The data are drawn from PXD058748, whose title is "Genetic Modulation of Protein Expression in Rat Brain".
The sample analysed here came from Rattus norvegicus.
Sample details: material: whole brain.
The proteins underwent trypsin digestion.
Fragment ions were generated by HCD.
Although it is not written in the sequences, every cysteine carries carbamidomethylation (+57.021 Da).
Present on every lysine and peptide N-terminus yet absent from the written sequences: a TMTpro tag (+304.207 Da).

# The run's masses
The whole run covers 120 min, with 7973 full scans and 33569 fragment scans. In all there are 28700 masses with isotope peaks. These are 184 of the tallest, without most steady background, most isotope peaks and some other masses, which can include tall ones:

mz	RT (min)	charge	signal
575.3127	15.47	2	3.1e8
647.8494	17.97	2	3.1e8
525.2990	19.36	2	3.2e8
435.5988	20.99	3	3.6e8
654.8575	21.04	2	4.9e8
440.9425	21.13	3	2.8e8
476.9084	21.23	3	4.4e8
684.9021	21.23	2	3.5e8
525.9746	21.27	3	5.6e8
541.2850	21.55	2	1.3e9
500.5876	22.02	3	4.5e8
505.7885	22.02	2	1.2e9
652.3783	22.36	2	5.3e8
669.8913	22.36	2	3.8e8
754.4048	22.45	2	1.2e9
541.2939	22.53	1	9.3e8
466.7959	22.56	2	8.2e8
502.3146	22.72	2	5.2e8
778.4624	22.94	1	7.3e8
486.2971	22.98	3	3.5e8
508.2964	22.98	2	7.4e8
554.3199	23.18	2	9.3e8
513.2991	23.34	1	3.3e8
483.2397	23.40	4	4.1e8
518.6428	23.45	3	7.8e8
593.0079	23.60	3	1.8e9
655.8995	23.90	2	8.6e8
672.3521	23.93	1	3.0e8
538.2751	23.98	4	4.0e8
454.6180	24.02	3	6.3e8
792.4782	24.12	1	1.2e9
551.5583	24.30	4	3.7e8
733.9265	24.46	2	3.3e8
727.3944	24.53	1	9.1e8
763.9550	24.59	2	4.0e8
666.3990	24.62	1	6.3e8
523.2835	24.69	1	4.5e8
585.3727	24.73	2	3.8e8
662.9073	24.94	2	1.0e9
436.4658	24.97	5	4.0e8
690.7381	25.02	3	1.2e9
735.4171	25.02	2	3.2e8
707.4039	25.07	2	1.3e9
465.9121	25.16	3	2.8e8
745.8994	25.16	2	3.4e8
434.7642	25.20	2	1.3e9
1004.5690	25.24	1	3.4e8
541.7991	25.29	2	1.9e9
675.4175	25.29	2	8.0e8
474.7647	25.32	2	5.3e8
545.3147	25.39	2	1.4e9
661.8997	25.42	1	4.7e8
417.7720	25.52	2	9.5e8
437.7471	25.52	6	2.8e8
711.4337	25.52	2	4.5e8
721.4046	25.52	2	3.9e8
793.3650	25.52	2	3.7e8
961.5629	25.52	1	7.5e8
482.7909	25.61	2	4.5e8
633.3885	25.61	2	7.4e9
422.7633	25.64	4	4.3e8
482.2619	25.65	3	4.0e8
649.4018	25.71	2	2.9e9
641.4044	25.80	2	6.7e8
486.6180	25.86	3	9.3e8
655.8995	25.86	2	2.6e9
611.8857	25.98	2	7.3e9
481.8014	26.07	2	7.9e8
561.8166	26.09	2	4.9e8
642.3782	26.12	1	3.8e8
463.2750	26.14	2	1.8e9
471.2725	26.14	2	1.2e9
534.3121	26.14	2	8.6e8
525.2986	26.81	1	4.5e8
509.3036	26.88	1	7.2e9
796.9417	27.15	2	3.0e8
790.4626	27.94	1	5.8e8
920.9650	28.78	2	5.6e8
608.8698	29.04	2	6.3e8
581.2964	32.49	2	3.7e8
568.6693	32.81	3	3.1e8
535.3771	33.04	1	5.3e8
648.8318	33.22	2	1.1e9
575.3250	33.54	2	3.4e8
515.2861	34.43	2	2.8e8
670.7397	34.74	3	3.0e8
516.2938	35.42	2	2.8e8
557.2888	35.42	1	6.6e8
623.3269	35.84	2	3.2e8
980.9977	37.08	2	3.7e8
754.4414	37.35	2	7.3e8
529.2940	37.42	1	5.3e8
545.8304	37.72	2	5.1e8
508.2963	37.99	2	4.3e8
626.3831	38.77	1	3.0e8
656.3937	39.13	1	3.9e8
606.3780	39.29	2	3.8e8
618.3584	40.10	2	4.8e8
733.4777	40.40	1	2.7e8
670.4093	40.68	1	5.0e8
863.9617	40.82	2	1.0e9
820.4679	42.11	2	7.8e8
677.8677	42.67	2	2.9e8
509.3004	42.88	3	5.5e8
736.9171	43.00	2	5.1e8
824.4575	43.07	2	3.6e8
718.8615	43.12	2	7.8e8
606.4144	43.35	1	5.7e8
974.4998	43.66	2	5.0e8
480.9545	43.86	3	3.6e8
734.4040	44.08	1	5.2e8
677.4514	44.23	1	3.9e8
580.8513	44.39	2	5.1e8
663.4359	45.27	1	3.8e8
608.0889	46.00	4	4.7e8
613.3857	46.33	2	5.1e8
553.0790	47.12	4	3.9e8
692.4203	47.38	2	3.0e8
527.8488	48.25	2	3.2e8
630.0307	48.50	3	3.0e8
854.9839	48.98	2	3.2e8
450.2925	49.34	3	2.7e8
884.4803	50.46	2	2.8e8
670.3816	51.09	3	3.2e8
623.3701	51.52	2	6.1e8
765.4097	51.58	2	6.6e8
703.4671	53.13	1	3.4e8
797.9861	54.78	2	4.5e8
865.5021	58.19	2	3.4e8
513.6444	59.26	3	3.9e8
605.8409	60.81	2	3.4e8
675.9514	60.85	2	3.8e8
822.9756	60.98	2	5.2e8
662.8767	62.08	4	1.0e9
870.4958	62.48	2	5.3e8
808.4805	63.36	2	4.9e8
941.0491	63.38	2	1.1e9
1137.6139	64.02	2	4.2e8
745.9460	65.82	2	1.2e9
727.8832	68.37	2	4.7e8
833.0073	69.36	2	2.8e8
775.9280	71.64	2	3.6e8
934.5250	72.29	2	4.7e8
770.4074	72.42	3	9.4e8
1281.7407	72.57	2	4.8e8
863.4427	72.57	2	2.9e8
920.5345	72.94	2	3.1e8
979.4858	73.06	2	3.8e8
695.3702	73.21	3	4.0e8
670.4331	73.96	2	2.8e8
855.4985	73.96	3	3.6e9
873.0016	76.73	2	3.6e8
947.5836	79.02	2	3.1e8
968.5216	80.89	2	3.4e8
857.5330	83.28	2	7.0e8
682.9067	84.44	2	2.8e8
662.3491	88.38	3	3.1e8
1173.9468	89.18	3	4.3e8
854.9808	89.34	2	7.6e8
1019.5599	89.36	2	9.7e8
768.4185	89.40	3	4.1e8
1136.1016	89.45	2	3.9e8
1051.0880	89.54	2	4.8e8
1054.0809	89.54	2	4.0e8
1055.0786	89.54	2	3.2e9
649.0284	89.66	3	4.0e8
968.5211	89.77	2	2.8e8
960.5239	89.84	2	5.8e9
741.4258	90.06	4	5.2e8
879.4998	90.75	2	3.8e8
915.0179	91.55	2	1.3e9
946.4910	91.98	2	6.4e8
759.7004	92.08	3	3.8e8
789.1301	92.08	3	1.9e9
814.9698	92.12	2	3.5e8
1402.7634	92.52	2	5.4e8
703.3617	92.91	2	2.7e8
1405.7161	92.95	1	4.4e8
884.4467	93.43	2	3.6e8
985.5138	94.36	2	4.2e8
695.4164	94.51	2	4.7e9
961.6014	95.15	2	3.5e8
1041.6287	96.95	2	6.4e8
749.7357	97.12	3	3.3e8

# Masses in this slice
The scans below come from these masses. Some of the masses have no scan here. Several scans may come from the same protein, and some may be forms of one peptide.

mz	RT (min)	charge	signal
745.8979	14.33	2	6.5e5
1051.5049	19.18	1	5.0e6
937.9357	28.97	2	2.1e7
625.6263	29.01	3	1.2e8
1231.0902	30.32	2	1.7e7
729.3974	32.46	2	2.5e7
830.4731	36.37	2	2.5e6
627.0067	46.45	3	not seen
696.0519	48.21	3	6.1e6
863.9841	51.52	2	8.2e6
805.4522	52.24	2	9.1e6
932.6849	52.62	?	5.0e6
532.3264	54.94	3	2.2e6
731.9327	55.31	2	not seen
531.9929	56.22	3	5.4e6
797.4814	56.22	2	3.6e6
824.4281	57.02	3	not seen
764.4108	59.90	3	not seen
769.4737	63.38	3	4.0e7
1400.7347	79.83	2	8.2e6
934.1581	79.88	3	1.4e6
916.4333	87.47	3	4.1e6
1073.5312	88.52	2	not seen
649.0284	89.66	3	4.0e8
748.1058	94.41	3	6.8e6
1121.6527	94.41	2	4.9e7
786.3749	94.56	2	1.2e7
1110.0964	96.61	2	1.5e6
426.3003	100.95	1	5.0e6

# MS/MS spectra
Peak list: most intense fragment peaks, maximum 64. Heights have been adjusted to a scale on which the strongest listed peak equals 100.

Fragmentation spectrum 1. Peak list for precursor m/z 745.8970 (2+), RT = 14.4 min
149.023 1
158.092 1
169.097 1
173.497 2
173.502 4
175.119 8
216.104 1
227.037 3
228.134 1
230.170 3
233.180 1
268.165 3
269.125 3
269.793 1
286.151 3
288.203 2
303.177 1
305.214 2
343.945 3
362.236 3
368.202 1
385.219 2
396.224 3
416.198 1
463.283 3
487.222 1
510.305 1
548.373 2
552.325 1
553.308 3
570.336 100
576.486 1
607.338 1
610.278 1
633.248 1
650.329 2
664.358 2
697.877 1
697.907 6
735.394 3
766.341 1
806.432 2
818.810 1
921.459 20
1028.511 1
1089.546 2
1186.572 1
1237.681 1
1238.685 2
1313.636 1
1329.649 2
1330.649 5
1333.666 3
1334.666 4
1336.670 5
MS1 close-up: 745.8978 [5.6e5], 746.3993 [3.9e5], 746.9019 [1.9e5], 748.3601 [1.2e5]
Rank 1: GTSGGAADPAVQR
Match probability: 0.99
Protein: Sterol regulatory element-binding protein 2 (Srebf2, Q3T1I5)
Ions assigned: 175.12 y1; 303.18 y2; 570.34 y5; 1028.51 y11; 362.24 b1; 463.28 b2; 607.34 b4; 664.36 b5; 735.39 b6; 806.43 b7; 921.46 b8; 1089.55 b10; 158.09 y1-NH3; 286.15 y2-NH3; 385.22 y3-NH3; 553.31 y5-NH3; 169.10 internal PA; 228.13 internal VQ; 268.17 internal PAV; 396.22 internal PAVQ; 305.21 cleaved tag

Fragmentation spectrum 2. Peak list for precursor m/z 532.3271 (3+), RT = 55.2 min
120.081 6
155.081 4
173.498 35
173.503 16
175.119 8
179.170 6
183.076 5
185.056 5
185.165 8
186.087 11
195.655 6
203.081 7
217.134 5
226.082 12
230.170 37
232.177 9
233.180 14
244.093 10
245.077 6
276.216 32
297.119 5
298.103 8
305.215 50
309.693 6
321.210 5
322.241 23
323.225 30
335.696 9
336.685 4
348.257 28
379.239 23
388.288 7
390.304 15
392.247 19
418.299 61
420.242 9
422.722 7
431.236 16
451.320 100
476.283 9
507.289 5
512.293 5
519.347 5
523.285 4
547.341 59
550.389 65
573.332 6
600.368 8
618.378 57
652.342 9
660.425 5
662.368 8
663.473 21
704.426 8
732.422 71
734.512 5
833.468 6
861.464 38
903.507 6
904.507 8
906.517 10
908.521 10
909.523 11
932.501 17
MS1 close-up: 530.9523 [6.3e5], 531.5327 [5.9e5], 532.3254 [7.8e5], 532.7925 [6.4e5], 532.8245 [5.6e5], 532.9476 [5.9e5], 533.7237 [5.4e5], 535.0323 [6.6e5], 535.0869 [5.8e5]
Rank 1: IEANEALVK
Match probability: 0.99
Protein: ATP synthase F(1) complex subunit delta, mitochondrial (Atp5f1d, P35434)
Ions assigned: 451.32 y1; 550.39 y2; 663.47 y3; 734.51 y4; 418.30 b1; 547.34 b2; 618.38 b3; 732.42 b4; 861.46 b5; 932.50 b6; 600.37 b3-H2O; 390.30 a1; 519.35 a2; 704.43 a4; 833.47 a5; 904.51 a6; 186.09 internal AN; 226.08 internal NE-H2O; 244.09 internal NE; 305.22 cleaved tag

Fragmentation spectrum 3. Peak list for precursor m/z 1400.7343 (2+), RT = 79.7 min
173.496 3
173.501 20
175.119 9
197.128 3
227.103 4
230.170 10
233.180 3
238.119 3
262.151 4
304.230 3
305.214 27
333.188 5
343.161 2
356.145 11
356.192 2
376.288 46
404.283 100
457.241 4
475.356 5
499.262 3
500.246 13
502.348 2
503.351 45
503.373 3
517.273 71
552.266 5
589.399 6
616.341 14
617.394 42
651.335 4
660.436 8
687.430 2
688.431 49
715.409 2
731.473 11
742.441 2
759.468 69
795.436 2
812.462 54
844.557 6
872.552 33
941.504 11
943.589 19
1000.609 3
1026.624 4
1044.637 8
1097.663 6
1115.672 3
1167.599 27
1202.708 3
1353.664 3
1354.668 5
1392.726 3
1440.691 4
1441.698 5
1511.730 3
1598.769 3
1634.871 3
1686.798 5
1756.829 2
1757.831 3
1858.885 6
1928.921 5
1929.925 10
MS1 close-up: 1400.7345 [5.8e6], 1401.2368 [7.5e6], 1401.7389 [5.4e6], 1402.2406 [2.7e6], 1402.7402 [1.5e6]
Rank 1: VVNAAIATASSASGEPEEPVVPSASR
Match probability: 0.99
Protein: Spectrin beta chain, non-erythrocytic 2 (Sptbn2, Q9QWN8)
Ions assigned: 175.12 y1; 262.15 y2; 333.19 y3; 517.27 y5; 616.34 y6; 715.41 y7; 812.46 y8; 941.50 y9; 1167.60 y11; 1353.66 y13; 1440.69 y14; 1511.73 y15; 1598.77 y16; 1756.83 y18; 1928.92 y20; 404.28 b1; 503.35 b2; 617.39 b3; 688.43 b4; 759.47 b5; 872.55 b6; 943.59 b7; 1044.64 b8; 1115.67 b9; 1202.71 b10; 499.26 y5-H2O; 500.25 y5-NH3; 795.44 y8-NH3; 742.44 b5-NH3; 1026.62 b8-H2O; 1097.66 b9-H2O; 376.29 a1; 475.36 a2; 589.40 a3; 660.44 a4; 731.47 a5; 844.56 a6; 197.13 internal PV; 227.10 internal EP; 343.16 internal PSAS; 356.15 internal EPE; 356.19 internal VNAA; 552.27 internal PEEPV; 651.34 internal PEEPVV; 305.21 cleaved tag; 1354.67 y13 isotope; 1441.70 y14 isotope; 1757.83 y18 isotope; 1929.93 y20 isotope

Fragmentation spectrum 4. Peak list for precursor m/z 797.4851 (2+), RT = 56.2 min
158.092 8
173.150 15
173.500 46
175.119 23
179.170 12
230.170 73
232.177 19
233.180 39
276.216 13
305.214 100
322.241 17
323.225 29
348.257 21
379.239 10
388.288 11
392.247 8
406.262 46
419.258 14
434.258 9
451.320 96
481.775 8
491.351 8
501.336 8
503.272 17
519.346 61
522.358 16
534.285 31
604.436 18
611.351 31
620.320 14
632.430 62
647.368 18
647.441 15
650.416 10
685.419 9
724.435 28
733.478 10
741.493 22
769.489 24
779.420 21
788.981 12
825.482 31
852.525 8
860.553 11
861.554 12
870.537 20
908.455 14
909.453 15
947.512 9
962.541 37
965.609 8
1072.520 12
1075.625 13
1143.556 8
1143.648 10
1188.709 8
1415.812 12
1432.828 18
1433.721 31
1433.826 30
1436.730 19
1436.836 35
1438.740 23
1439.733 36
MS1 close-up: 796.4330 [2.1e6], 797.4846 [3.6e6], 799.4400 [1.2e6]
Rank 1: TLLHTLCK
Match probability: 0.99
Protein: Cytoskeleton-associated protein 5 (Ckap5, A0A8I6ALB1)
Ions assigned: 451.32 y1; 611.35 y2; 724.44 y3; 825.48 y4; 962.54 y5; 481.78 y5++; 1075.63 y6; 1188.71 y7; 406.26 b1; 519.35 b2; 632.43 b3; 769.49 b4; 870.54 b5; 1143.65 b7; 501.34 b2-H2O; 852.53 b5-H2O; 965.61 b6-H2O; 491.35 a2; 604.44 a3; 741.49 a4; 305.21 cleaved tag

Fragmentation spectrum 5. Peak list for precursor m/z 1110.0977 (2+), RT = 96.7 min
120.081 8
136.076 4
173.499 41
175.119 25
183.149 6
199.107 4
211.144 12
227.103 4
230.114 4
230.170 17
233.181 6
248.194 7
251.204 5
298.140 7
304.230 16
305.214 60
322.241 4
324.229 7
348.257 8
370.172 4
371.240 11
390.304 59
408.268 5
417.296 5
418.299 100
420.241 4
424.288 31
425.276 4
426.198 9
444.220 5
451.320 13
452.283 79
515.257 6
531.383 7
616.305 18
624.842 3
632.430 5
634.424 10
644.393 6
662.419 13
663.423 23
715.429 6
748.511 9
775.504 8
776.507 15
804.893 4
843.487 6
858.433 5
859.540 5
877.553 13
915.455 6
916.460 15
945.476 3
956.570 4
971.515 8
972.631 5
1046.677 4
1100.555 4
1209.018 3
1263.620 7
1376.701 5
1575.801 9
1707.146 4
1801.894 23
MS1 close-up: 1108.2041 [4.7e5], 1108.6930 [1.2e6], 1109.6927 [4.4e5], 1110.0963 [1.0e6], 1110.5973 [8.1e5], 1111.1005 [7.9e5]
Rank 1: LPEAQLYELLETAGPDR
Match probability: 0.99
Protein: Zinc finger CCCH-type antiviral protein 1 (Zc3hav1, Q8K3Y6)
Ions assigned: 175.12 y1; 444.22 y4; 515.26 y5; 616.31 y6; 858.43 y8; 971.52 y9; 1100.56 y10; 1263.62 y11; 1376.70 y12; 1575.80 y14; 1801.89 y16; 418.30 b1; 644.39 b3; 715.43 b4; 843.49 b5; 956.57 b6; 370.17 y3-NH3; 390.30 a1; 230.11 internal TAG; 298.14 internal PEA; 426.20 internal PEAQ; 136.08 immonium Y; 305.21 cleaved tag

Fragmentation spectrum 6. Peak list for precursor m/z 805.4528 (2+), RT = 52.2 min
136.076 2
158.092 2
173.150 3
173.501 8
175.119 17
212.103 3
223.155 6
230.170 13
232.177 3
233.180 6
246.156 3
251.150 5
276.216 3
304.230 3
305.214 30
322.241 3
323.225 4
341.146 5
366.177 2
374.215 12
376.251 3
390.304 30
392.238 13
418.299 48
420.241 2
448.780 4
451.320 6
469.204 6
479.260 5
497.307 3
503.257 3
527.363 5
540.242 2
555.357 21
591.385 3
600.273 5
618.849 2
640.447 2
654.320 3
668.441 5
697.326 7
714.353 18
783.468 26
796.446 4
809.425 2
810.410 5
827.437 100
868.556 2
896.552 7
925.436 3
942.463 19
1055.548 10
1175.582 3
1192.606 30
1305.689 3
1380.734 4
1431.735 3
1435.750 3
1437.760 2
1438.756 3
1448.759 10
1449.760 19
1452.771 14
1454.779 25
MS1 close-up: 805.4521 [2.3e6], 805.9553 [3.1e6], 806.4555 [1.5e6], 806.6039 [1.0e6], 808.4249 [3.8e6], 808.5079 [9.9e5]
Rank 1: IHIDLPNEQAR
Match probability: 0.99
Protein: 26S proteasome regulatory subunit 10B (Psmc6, A6KDZ6)
Ions assigned: 175.12 y1; 246.16 y2; 374.22 y3; 503.26 y4; 714.35 y6; 827.44 y7; 942.46 y8; 1055.55 y9; 1192.61 y10; 418.30 b1; 555.36 b2; 668.44 b3; 783.47 b4; 896.55 b5; 448.78 b5++; 497.31 b6++; 618.85 b8++; 158.09 y1-NH3; 600.27 y5-NH3; 697.33 y6-NH3; 809.43 y7-H2O; 810.41 y7-NH3; 925.44 y8-NH3; 1175.58 y10-NH3; 390.30 a1; 527.36 a2; 640.45 a3; 868.56 a5; 796.45 p-H2O++; 212.10 internal PN; 223.16 internal HI-CO; 251.15 internal HI; 341.15 internal PNE; 366.18 internal HID; 469.20 internal PNEQ; 479.26 internal HIDL; 540.24 internal PNEQA; 305.21 cleaved tag

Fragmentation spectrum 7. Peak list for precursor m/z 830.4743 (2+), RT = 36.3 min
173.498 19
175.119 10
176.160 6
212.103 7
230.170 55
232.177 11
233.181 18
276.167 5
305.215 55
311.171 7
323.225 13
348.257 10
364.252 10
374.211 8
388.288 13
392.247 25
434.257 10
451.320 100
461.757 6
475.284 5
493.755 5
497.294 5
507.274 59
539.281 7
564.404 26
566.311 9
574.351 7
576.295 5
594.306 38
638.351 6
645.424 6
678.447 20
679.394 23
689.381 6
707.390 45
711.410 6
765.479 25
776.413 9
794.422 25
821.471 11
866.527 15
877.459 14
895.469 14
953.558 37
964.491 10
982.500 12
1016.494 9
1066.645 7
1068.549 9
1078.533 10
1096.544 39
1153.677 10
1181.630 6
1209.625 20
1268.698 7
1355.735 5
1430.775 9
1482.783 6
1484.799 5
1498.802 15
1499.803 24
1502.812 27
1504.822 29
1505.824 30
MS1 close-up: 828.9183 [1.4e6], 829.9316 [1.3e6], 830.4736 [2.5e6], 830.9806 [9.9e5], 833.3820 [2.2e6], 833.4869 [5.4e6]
Rank 1: SDSISTSNIK
Match probability: 0.99
Protein: Nuclear cap-binding protein subunit 3 (Ncbp3, D3ZXL5)
Ions assigned: 451.32 y1; 564.40 y2; 678.45 y3; 765.48 y4; 866.53 y5; 953.56 y6; 1066.65 y7; 1153.68 y8; 1268.70 y9; 392.25 b1; 507.27 b2; 594.31 b3; 707.39 b4; 794.42 b5; 895.47 b6; 982.50 b7; 1096.54 b8; 1209.63 b9; 576.30 b3-H2O; 689.38 b4-H2O; 776.41 b5-H2O; 877.46 b6-H2O; 964.49 b7-H2O; 1078.53 b8-H2O; 364.25 a1; 566.31 a3; 679.39 a4; 1068.55 a8; 1181.63 a9; 821.47 p-H2O++; 305.22 cleaved tag

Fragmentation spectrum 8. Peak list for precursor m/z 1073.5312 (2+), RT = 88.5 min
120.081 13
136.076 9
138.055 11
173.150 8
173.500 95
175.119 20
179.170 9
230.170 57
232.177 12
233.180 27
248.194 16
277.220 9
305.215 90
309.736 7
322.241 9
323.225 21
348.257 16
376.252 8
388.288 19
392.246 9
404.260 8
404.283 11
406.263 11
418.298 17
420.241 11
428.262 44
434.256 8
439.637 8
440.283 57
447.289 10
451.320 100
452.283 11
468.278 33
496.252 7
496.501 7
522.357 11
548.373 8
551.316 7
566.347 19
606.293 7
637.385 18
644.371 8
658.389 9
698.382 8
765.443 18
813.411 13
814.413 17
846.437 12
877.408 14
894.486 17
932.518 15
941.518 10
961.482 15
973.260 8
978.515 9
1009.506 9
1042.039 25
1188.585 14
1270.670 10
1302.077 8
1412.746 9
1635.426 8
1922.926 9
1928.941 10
Rank 1: YM[Oxidation]FDFLDEQADK
Match probability: 0.99
Protein: Plexin-A4 (Plxna4, D3ZES7)
Ions assigned: 451.32 y1; 566.35 y2; 637.39 y3; 765.44 y4; 894.49 y5; 1009.51 y6; 468.28 b1; 877.41 b4; 496.25 y6-H2O++; 551.32 b2-CH4SO; 698.38 b3-CH4SO; 813.41 b4-CH4SO; 1188.59 b7-CH4SO; 440.28 a1; 120.08 immonium F; 136.08 immonium Y; 305.22 cleaved tag

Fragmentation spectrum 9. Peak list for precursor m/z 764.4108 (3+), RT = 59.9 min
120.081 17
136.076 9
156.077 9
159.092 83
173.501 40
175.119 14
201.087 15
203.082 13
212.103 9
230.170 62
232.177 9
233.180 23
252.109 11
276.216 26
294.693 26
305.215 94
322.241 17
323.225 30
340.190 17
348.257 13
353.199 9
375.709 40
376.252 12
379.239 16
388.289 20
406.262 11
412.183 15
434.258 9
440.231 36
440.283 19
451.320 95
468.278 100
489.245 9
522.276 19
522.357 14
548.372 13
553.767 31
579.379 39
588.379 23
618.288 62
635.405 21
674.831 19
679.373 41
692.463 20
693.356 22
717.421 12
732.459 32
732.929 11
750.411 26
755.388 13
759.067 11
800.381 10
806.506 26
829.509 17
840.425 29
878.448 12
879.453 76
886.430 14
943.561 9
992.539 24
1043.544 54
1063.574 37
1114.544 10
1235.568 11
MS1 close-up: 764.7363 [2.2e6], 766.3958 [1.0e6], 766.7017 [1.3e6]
Rank 1: AGMEFHEELHNLGAK
Match probability: 0.99
Protein: Inactive phospholipase C-like protein 1 (Plcl1, Q62688)
Ions assigned: 451.32 y1; 522.36 y2; 579.38 y3; 692.46 y4; 806.51 y5; 943.56 y6; 376.25 b1; 693.36 b4; 840.43 b5; 489.25 b6++; 553.77 b7++; 1235.57 b8; 618.29 b8++; 674.83 b9++; 800.38 b11++; 348.26 a1; 120.08 immonium F; 305.22 cleaved tag

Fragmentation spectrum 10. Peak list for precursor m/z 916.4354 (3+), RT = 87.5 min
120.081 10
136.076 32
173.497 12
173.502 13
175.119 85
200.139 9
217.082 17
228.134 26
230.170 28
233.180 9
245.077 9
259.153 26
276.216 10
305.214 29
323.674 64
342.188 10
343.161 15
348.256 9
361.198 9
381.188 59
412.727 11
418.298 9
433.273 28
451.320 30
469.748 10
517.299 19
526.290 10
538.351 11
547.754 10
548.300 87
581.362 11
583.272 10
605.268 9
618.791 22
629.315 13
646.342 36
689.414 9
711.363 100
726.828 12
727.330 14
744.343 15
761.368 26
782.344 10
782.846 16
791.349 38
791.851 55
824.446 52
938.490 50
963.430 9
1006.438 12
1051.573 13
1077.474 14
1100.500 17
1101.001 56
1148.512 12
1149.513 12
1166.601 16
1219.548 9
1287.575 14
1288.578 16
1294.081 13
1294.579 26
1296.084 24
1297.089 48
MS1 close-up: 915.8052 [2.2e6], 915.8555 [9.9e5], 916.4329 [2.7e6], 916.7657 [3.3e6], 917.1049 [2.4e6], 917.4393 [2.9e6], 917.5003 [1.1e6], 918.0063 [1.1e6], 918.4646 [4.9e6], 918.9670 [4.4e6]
Rank 1: QDYINLDESEAAAFDDEWRR
Match probability: 0.99
Protein: Myeloid leukemia factor 2 (Mlf2, A0ABK0LWT5)
Ions assigned: 175.12 y1; 517.30 y3; 259.15 y3++; 646.34 y4; 323.67 y4++; 761.37 y5; 381.19 y5++; 547.75 y8++; 583.27 y9++; 618.79 y10++; 726.83 y12++; 791.35 y13++; 1100.50 y18++; 433.27 b1; 548.30 b2; 711.36 b3; 824.45 b4; 938.49 b5; 1051.57 b6; 1166.60 b7; 629.32 y4-NH3; 744.34 y5-NH3; 1006.44 y7-NH3; 1077.47 y8-NH3; 1148.51 y9-NH3; 1219.55 y10-NH3; 782.34 y13-H2O++; 200.14 internal IN-CO; 217.08 internal ES; 228.13 internal IN; 245.08 internal DE; 343.16 internal NLD; 120.08 immonium F; 136.08 immonium Y; 305.21 cleaved tag; 727.33 y12++ isotope; 782.85 y13-H2O++ isotope; 791.85 y13++ isotope; 1149.51 y9-NH3 isotope

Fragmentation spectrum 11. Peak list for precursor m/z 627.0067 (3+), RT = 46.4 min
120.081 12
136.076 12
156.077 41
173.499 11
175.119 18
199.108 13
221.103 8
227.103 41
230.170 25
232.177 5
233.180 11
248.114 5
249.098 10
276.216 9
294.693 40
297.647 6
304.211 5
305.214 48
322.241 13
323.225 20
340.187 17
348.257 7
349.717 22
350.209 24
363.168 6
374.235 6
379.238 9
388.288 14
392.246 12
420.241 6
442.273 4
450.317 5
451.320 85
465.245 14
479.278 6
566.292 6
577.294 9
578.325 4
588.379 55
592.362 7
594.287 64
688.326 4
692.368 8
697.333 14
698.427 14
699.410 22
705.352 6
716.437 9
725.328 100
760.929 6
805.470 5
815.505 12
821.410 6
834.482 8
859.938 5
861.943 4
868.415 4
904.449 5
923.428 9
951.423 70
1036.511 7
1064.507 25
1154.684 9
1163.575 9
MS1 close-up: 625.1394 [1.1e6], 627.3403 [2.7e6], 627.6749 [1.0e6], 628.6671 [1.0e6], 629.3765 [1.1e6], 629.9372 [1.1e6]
Rank 1: CEMPELVQHK
Match probability: 0.99
Protein: Cytoskeleton-associated protein 5 (Ckap5, A0A8I6ALB1)
Ions assigned: 451.32 y1; 588.38 y2; 294.69 y2++; 716.44 y3; 815.51 y4; 1154.68 y7; 465.25 b1; 594.29 b2; 725.33 b3; 951.42 b5; 1064.51 b6; 1163.58 b7; 698.43 y3-H2O; 699.41 y3-NH3; 350.21 y3-NH3++; 566.29 a2; 697.33 a3; 923.43 a5; 1036.51 a6; 199.11 internal PE-CO; 227.10 internal PE; 340.19 internal PEL; 305.21 cleaved tag

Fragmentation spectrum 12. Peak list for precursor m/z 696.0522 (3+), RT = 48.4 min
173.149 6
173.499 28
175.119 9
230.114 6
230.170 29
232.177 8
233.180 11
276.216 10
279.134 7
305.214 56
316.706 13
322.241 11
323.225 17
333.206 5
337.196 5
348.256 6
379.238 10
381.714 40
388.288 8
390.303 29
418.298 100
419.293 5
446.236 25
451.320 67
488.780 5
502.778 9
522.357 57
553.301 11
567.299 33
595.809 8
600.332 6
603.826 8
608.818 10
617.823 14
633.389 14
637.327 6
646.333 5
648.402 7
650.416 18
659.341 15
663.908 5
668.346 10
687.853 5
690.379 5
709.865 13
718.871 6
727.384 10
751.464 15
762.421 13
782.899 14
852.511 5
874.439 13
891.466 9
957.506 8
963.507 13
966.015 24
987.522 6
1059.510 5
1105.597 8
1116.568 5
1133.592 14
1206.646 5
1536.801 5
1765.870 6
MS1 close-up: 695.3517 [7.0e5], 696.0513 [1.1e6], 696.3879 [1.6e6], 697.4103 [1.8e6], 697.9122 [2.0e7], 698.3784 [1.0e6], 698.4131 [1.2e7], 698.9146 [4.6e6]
Rank 1: RWDELETTTQAK
Match probability: 0.99
Protein: Spectrin beta chain, non-erythrocytic 2 (Sptbn2, Q9QWN8)
Ions assigned: 451.32 y1; 522.36 y2; 650.42 y3; 751.46 y4; 852.51 y5; 762.42 b3; 381.71 b3++; 891.47 b4; 446.24 b4++; 502.78 b5++; 1133.59 b6; 567.30 b6++; 617.82 b7++; 668.35 b8++; 718.87 b9++; 782.90 b10++; 633.39 y3-NH3; 874.44 b4-NH3; 987.52 b5-NH3; 1116.57 b6-NH3; 608.82 b7-H2O++; 659.34 b8-H2O++; 709.87 b9-H2O++; 1105.60 a6; 690.38 p-NH3+++; 230.11 internal TQ; 305.21 cleaved tag

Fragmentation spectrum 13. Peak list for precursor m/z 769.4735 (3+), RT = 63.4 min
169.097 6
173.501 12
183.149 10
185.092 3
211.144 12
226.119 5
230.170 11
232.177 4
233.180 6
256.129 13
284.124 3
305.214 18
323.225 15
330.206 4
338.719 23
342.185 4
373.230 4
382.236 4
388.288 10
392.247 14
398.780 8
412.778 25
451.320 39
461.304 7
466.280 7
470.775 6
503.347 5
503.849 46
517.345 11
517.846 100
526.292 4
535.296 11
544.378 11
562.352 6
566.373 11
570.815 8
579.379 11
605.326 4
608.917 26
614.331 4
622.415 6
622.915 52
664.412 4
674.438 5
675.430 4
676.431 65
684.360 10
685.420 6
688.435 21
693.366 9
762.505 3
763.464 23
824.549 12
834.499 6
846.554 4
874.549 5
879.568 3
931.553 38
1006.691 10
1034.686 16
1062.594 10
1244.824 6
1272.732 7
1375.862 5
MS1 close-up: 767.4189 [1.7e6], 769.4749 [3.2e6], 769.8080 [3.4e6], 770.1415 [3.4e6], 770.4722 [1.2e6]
Rank 1: SKPIPIMPASPQK
Match probability: 0.99
Protein: Dynamin-1-like protein (Dnm1l, O35303)
Ions assigned: 451.32 y1; 579.38 y2; 676.43 y3; 338.72 y3++; 763.46 y4; 382.24 y4++; 834.50 y5; 931.55 y6; 466.28 y6++; 1062.59 y7; 1272.73 y9; 392.25 b1; 824.55 b2; 412.78 b2++; 461.30 b3++; 1034.69 b4; 517.85 b4++; 566.37 b5++; 1244.82 b6; 622.92 b6++; 1375.86 b7; 688.44 b7++; 562.35 y2-NH3; 330.21 y3-NH3++; 373.23 y4-H2O++; 1006.69 a4; 169.10 internal PA; 183.15 internal PI-CO; 185.09 internal SP; 211.14 internal PI; 226.12 internal PQ; 256.13 internal PAS; 342.19 internal PIM; 305.21 cleaved tag

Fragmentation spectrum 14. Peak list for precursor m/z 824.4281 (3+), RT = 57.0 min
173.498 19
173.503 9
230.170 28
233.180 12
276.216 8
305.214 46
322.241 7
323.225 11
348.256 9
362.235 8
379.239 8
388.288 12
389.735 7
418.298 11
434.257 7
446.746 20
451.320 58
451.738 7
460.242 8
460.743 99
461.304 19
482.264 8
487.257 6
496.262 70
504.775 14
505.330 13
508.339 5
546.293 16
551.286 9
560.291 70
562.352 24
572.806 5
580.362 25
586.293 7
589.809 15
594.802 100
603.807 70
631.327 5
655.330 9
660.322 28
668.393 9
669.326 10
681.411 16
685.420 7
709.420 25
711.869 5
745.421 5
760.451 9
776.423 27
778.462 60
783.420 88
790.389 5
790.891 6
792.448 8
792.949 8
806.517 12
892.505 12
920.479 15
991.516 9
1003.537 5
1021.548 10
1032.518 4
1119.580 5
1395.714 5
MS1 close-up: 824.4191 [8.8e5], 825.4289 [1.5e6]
Rank 1: LSYDHAQSMIENPTEK
Match probability: 0.99
Protein: DIS3-like exonuclease 2 (Dis3l2, A0A0G2K6W6)
Ions assigned: 451.32 y1; 580.36 y2; 681.41 y3; 778.46 y4; 389.74 y4++; 892.51 y5; 1021.55 y6; 418.30 b1; 505.33 b2; 668.39 b3; 783.42 b4; 920.48 b5; 460.74 b5++; 991.52 b6; 496.26 b6++; 1119.58 b7; 560.29 b7++; 603.81 b8++; 669.33 b9++; 790.39 b11++; 562.35 y2-H2O; 760.45 y4-H2O; 1003.54 y6-H2O; 451.74 b5-H2O++; 487.26 b6-H2O++; 551.29 b7-H2O++; 594.80 b8-H2O++; 660.32 b9-H2O++; 305.21 cleaved tag; 790.89 b11++ isotope

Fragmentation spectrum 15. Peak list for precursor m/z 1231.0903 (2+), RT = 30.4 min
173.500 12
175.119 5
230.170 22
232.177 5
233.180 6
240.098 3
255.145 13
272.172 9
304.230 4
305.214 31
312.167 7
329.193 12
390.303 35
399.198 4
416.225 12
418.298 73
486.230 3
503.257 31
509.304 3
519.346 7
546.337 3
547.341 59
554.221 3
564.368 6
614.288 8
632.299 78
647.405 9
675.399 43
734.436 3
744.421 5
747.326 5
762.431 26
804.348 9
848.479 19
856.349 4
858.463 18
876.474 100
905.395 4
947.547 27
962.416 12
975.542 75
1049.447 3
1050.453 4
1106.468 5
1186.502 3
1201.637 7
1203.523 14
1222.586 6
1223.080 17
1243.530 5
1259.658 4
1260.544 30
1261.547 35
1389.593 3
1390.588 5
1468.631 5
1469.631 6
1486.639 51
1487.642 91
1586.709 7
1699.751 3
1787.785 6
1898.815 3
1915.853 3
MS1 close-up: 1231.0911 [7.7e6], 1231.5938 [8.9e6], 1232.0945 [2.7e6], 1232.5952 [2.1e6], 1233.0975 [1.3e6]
Rank 1: LEQSNVPEGPGSGTGDESSGPR
Match probability: 0.99
Protein: Spectrin beta chain, non-erythrocytic 2 (Sptbn2, Q9QWN8)
Ions assigned: 175.12 y1; 272.17 y2; 329.19 y3; 416.23 y4; 503.26 y5; 632.30 y6; 747.33 y7; 804.35 y8; 905.40 y9; 962.42 y10; 1049.45 y11; 1106.47 y12; 1203.52 y13; 1260.54 y14; 1389.59 y15; 1486.64 y16; 1699.75 y18; 418.30 b1; 547.34 b2; 675.40 b3; 762.43 b4; 876.47 b5; 975.54 b6; 1201.64 b8; 255.15 y2-NH3; 312.17 y3-NH3; 399.20 y4-NH3; 486.23 y5-NH3; 614.29 y6-H2O; 1186.50 y13-NH3; 1468.63 y16-H2O; 744.42 b4-H2O; 858.46 b5-H2O; 390.30 a1; 519.35 a2; 647.41 a3; 734.44 a4; 848.48 a5; 947.55 a6; 1222.59 p-NH3++; 305.21 cleaved tag; 1050.45 y11 isotope; 1223.08 p-NH3++ isotope; 1261.55 y14 isotope; 1390.59 y15 isotope; 1469.63 y16-H2O isotope; 1487.64 y16 isotope

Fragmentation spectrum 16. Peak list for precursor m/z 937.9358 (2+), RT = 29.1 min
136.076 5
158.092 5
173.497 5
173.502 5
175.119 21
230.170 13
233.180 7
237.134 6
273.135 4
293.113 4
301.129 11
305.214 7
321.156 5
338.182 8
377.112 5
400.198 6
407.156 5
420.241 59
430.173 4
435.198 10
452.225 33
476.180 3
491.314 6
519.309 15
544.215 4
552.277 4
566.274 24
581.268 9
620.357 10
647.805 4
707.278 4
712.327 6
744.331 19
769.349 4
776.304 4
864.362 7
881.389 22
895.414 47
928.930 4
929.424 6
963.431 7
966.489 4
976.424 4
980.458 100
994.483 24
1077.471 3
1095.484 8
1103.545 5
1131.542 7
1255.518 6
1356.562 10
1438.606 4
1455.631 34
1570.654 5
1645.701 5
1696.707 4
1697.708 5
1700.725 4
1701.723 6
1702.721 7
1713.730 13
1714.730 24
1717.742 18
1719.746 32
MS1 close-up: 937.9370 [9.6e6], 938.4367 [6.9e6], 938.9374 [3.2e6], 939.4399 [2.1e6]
Rank 1: DVTCDVHYENYR
Match probability: 0.99
Protein: Septin-5 (Septin5, Q9JJM9)
Ions assigned: 175.12 y1; 338.18 y2; 452.23 y3; 581.27 y4; 744.33 y5; 881.39 y6; 980.46 y7; 1095.48 y8; 1255.52 y9; 1356.56 y10; 1455.63 y11; 420.24 b1; 519.31 b2; 620.36 b3; 895.41 b5; 994.48 b6; 1131.54 b7; 566.27 b7++; 647.81 b8++; 712.33 b9++; 769.35 b10++; 158.09 y1-NH3; 321.16 y2-NH3; 435.20 y3-NH3; 864.36 y6-NH3; 963.43 y7-NH3; 1077.47 y8-H2O; 1438.61 y11-NH3; 491.31 a2; 966.49 a6; 1103.55 a7; 928.93 p-H2O++; 929.42 p-NH3++; 237.13 internal VH; 273.14 internal HY-CO; 293.11 internal YE; 301.13 internal HY; 377.11 internal TCD; 400.20 internal VHY; 407.16 internal YEN; 430.17 internal HYE; 476.18 internal VTCD; 544.22 internal HYEN; 136.08 immonium Y; 305.21 cleaved tag

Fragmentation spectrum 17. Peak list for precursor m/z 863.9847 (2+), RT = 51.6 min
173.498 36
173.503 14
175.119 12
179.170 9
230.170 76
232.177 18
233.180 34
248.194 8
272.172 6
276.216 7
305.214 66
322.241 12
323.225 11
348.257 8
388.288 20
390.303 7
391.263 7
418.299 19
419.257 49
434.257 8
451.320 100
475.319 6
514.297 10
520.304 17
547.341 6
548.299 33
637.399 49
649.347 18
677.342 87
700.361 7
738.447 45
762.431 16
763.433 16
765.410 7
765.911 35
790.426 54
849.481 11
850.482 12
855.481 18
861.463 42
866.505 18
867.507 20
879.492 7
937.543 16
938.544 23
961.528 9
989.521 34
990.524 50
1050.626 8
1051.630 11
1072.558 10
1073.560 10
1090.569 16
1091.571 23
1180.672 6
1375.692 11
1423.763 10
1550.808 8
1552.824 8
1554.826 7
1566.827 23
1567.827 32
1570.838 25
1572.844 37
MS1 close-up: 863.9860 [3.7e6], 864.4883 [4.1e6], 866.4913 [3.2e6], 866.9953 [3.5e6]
Rank 1: NEELAQTWK
Match probability: 0.99
Protein: Nuclear protein localization protein 4 homolog (Nploc4, Q9ES54)
Ions assigned: 451.32 y1; 637.40 y2; 738.45 y3; 866.51 y4; 937.54 y5; 1050.63 y6; 419.26 b1; 548.30 b2; 677.34 b3; 790.43 b4; 861.46 b5; 989.52 b6; 1090.57 b7; 849.48 y4-NH3; 1072.56 b7-H2O; 391.26 a1; 520.30 a2; 649.35 a3; 762.43 a4; 961.53 a6; 305.21 cleaved tag; 867.51 y4 isotope; 1051.63 y6 isotope; 1073.56 b7-H2O isotope

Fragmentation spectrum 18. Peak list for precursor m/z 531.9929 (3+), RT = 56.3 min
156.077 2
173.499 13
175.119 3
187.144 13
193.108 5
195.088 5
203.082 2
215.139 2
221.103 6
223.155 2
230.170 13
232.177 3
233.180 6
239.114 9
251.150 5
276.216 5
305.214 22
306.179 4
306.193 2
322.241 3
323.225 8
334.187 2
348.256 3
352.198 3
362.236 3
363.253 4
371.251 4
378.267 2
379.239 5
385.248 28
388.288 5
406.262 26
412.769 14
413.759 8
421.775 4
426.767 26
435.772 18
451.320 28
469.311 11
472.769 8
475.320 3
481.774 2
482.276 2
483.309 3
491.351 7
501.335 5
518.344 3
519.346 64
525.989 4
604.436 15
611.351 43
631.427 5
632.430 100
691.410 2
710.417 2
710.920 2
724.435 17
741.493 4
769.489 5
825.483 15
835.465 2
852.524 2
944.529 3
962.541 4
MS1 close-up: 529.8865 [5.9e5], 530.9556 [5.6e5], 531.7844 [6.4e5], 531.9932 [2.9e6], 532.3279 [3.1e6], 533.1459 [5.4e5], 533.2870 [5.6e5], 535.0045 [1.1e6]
The same neutral mass as scan 4, in a different charge state and at about the same time. The peaks in common include that scan's b3, b4, y1, y2, y3, y4, y5 and y5++.
Rank 1: TLLHTLCK
Match probability: 0.99
Protein: Cytoskeleton-associated protein 5 (Ckap5, A0A8I6ALB1)
Ions assigned: 451.32 y1; 611.35 y2; 306.18 y2++; 724.44 y3; 825.48 y4; 962.54 y5; 481.77 y5++; 406.26 b1; 519.35 b2; 632.43 b3; 769.49 b4; 385.25 b4++; 435.77 b5++; 944.53 y5-H2O; 472.77 y5-H2O++; 501.34 b2-H2O; 852.52 b5-H2O; 426.77 b5-H2O++; 483.31 b6-H2O++; 378.27 a1; 491.35 a2; 604.44 a3; 741.49 a4; 525.99 p-H2O+++; 187.14 internal TL-CO; 215.14 internal TL; 221.10 internal HT-H2O; 223.16 internal LH-CO; 239.11 internal HT; 251.15 internal LH; 334.19 internal LHT-H2O; 352.20 internal LHT; 305.21 cleaved tag; 482.28 y5++ isotope

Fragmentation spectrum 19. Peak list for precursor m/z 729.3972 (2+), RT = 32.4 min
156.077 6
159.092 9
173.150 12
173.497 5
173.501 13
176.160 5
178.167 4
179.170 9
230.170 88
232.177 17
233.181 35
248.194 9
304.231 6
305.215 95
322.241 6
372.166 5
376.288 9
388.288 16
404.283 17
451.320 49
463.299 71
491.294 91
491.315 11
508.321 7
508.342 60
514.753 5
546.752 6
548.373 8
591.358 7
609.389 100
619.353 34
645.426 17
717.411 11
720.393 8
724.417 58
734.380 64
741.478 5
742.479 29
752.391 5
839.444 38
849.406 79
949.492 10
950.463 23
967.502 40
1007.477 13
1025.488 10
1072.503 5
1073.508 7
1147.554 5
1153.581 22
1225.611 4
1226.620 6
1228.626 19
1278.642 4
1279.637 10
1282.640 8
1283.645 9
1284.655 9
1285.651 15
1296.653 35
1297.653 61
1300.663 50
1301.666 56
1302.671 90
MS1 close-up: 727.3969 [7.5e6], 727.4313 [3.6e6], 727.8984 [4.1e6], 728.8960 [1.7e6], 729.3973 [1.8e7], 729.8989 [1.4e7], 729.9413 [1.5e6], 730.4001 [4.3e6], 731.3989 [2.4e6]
Rank 1: WQDDTGK
Match probability: 0.99
Protein: Large ribosomal subunit protein uL3 (Rpl3, P21531)
Ions assigned: 451.32 y1; 508.34 y2; 609.39 y3; 724.42 y4; 839.44 y5; 967.50 y6; 491.29 b1; 619.35 b2; 734.38 b3; 849.41 b4; 950.46 b5; 1007.48 b6; 491.32 y2-NH3; 949.49 y6-H2O; 463.30 a1; 591.36 a2; 720.39 p-H2O++; 159.09 immonium W; 305.22 cleaved tag

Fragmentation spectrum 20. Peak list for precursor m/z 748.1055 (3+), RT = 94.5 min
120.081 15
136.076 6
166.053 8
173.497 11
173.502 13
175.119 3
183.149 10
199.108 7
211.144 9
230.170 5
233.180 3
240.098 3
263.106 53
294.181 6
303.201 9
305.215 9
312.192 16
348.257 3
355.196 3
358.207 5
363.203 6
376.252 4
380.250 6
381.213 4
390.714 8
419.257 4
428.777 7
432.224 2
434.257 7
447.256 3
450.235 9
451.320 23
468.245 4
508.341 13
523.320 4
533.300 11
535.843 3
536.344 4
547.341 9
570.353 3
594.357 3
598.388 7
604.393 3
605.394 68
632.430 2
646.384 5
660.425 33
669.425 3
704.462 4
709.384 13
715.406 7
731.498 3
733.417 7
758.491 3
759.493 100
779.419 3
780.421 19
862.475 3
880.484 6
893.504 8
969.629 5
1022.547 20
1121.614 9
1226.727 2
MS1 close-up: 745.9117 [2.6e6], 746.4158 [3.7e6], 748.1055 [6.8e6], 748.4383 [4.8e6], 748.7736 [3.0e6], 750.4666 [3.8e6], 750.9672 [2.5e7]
Rank 1: ELLVPLTSSMYVPGK
Match probability: 0.99
Protein: Prefoldin subunit 5 (Pfdn5_predicted, A6KCU4)
Ions assigned: 451.32 y1; 508.34 y2; 605.39 y3; 303.20 y3++; 704.46 y4; 434.26 b1; 547.34 b2; 660.43 b3; 759.49 b4; 969.63 b6; 1226.73 b9-H2O; 632.43 a3; 731.50 a4; 183.15 internal PL-CO; 211.14 internal PL; 294.18 internal PLT-H2O; 312.19 internal PLT; 136.08 immonium Y; 305.22 cleaved tag

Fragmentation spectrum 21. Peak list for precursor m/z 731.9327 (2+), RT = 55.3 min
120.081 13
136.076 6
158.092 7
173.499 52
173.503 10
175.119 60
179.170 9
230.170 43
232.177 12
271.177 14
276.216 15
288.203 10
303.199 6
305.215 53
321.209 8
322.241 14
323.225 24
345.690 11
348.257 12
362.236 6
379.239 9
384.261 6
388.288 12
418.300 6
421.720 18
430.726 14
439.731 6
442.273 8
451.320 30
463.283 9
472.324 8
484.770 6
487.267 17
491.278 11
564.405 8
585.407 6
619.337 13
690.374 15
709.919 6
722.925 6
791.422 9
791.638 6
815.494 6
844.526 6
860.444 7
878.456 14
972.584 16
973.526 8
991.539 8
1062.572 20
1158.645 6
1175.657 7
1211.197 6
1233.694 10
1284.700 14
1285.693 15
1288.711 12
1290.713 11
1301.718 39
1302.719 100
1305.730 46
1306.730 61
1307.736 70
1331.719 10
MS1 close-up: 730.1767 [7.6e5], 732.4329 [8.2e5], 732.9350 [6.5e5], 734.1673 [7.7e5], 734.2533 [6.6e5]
Rank 1: GEQATSLAILR
Match probability: 0.99
Protein: Potassium voltage-gated channel subfamily A member 1 (Kcna1, P10499)
Ions assigned: 175.12 y1; 288.20 y2; 472.32 y4; 585.41 y5; 844.53 y8; 972.58 y9; 362.24 b1; 491.28 b2; 619.34 b3; 690.37 b4; 791.42 b5; 878.46 b6; 991.54 b7; 1062.57 b8; 1175.66 b9; 158.09 y1-NH3; 271.18 y2-NH3; 384.26 y3-NH3; 860.44 b6-H2O; 973.53 b7-H2O; 463.28 a2; 722.93 p-H2O++; 305.22 cleaved tag

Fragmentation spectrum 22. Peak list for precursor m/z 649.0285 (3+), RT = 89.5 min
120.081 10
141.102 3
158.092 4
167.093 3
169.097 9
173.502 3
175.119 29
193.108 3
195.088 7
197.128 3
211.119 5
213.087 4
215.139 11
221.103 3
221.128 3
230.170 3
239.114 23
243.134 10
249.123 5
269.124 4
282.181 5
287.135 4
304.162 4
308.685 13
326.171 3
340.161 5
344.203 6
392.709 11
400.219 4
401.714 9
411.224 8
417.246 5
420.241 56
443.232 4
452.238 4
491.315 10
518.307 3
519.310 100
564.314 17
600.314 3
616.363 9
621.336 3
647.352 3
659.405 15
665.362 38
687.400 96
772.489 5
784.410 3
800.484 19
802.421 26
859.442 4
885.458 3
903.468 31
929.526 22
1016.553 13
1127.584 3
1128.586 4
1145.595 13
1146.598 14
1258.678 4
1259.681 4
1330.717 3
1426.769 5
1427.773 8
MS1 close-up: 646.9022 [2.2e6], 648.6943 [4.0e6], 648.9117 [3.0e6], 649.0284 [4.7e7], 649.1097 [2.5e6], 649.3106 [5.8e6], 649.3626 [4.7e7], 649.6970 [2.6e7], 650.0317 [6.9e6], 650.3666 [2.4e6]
Rank 1: DVPAIEITHTFLER
Match probability: 0.99
Protein: Amine oxidase [flavin-containing] A (Maoa, P21396)
Ions assigned: 175.12 y1; 304.16 y2; 417.25 y3; 564.31 y4; 665.36 y5; 802.42 y6; 401.71 y6++; 903.47 y7; 452.24 y7++; 1016.55 y8; 1145.60 y9; 1258.68 y10; 1426.77 y12; 420.24 b1; 519.31 b2; 616.36 b3; 687.40 b4; 800.48 b5; 929.53 b6; 158.09 y1-NH3; 287.14 y2-NH3; 400.22 y3-NH3; 647.35 y5-H2O; 784.41 y6-H2O; 392.71 y6-H2O++; 885.46 y7-H2O; 443.23 y7-H2O++; 1127.58 y9-H2O; 621.34 y10-NH3++; 491.32 a2; 659.41 a4; 772.49 a5; 141.10 internal PA-CO; 169.10 internal PA; 197.13 internal VP; 211.12 internal TH-CO; 215.14 internal IT; 221.10 internal TH-H2O; 221.13 internal TF-CO; 239.11 internal TH; 243.13 internal IE; 249.12 internal TF; 282.18 internal PAI; 340.16 internal THT; 411.22 internal PAIE; 120.08 immonium F; 1128.59 y9-H2O isotope; 1146.60 y9 isotope; 1259.68 y10 isotope; 1427.77 y12 isotope

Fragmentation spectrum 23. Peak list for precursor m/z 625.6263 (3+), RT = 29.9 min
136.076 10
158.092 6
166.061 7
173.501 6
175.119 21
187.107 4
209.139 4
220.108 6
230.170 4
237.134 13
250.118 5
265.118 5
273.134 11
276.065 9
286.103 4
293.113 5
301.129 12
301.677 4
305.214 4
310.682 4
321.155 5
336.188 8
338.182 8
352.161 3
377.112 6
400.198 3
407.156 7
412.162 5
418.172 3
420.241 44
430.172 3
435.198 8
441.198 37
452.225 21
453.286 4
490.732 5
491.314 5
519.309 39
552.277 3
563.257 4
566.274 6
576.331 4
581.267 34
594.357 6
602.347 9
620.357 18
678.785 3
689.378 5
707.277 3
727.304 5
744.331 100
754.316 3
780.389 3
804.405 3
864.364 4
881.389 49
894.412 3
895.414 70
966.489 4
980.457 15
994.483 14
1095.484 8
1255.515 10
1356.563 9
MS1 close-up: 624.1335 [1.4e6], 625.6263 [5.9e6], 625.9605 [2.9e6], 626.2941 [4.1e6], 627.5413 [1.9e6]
The same neutral mass as scan 16, at another charge. Shared peaks include scan 16's y3, y4, y5, y6, y7, y8, y9 and y10.
Rank 1: DVTCDVHYENYR
Match probability: 0.99
Protein: Septin-5 (Septin5, Q9JJM9)
Ions assigned: 175.12 y1; 338.18 y2; 452.23 y3; 581.27 y4; 744.33 y5; 881.39 y6; 441.20 y6++; 980.46 y7; 490.73 y7++; 1095.48 y8; 1255.52 y9; 1356.56 y10; 678.79 y10++; 420.24 b1; 519.31 b2; 620.36 b3; 780.39 b4; 895.41 b5; 994.48 b6; 566.27 b7++; 158.09 y1-NH3; 321.16 y2-NH3; 435.20 y3-NH3; 563.26 y4-H2O; 727.30 y5-NH3; 864.36 y6-NH3; 602.35 b3-H2O; 491.31 a2; 966.49 a6; 209.14 internal VH-CO; 237.13 internal VH; 265.12 internal YE-CO; 273.13 internal HY-CO; 276.07 internal CD; 293.11 internal YE; 301.13 internal HY; 352.16 internal DVH; 377.11 internal TCD; 400.20 internal VHY; 407.16 internal YEN; 412.16 internal HYE-H2O; 430.17 internal HYE; 136.08 immonium Y; 305.21 cleaved tag

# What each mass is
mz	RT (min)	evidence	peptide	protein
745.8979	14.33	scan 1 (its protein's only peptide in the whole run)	GTSGGAADPAVQR	Srebf2 (rests on one peptide)
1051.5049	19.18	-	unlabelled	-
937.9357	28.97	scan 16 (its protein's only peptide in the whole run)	DVTCDVHYENYR	Septin5 (rests on one peptide)
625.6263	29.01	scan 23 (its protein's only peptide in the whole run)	DVTCDVHYENYR	Septin5 (rests on one peptide)
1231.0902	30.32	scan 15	LEQSNVPEGPGSGTGDESSGPR	Sptbn2
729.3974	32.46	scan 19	WQDDTGK	Rpl3
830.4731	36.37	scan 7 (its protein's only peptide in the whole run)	SDSISTSNIK	Ncbp3 (rests on one peptide)
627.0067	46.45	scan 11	CEMPELVQHK	Ckap5
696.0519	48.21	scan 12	RWDELETTTQAK	Sptbn2
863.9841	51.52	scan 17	NEELAQTWK	Nploc4
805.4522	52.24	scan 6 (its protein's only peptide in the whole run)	IHIDLPNEQAR	Psmc6 (rests on one peptide)
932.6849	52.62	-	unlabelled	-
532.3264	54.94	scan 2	IEANEALVK	Atp5f1d
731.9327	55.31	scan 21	GEQATSLAILR	Kcna1
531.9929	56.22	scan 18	TLLHTLCK	Ckap5
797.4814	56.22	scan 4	TLLHTLCK	Ckap5
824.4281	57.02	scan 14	LSYDHAQSMIENPTEK	Dis3l2
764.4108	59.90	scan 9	AGMEFHEELHNLGAK	Plcl1
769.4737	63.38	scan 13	SKPIPIMPASPQK	Dnm1l
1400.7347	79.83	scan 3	VVNAAIATASSASGEPEEPVVPSASR	Sptbn2
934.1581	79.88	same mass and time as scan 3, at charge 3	VVNAAIATASSASGEPEEPVVPSASR	Sptbn2
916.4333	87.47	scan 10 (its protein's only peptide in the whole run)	QDYINLDESEAAAFDDEWRR	Mlf2 (rests on one peptide)
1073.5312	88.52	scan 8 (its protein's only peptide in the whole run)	YM[Oxidation]FDFLDEQADK	Plxna4 (rests on one peptide)
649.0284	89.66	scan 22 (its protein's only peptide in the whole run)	DVPAIEITHTFLER	Maoa (rests on one peptide)
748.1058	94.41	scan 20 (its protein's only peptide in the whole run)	ELLVPLTSSMYVPGK	Prefoldin subunit 5 (A6KCU4) (rests on one peptide)
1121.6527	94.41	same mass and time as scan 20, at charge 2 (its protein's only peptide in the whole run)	ELLVPLTSSMYVPGK	Prefoldin subunit 5 (A6KCU4) (rests on one peptide)
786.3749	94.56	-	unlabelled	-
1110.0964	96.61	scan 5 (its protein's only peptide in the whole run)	LPEAQLYELLETAGPDR	Zc3hav1 (rests on one peptide)
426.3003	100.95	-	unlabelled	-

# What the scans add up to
- Scans 3, 12 and 15: 3 peptides of Spectrin beta chain, non-erythrocytic 2 (Sptbn2, Q9QWN8). These scans cover residues 1364-1375, 2158-2179 and 2322-2347 of its 2388 residues.
- Scans 4, 11 and 18: 2 peptides of Cytoskeleton-associated protein 5 (Ckap5, A0A8I6ALB1). These scans cover residues 1508-1517 and 1770-1777 of its 2040 residues.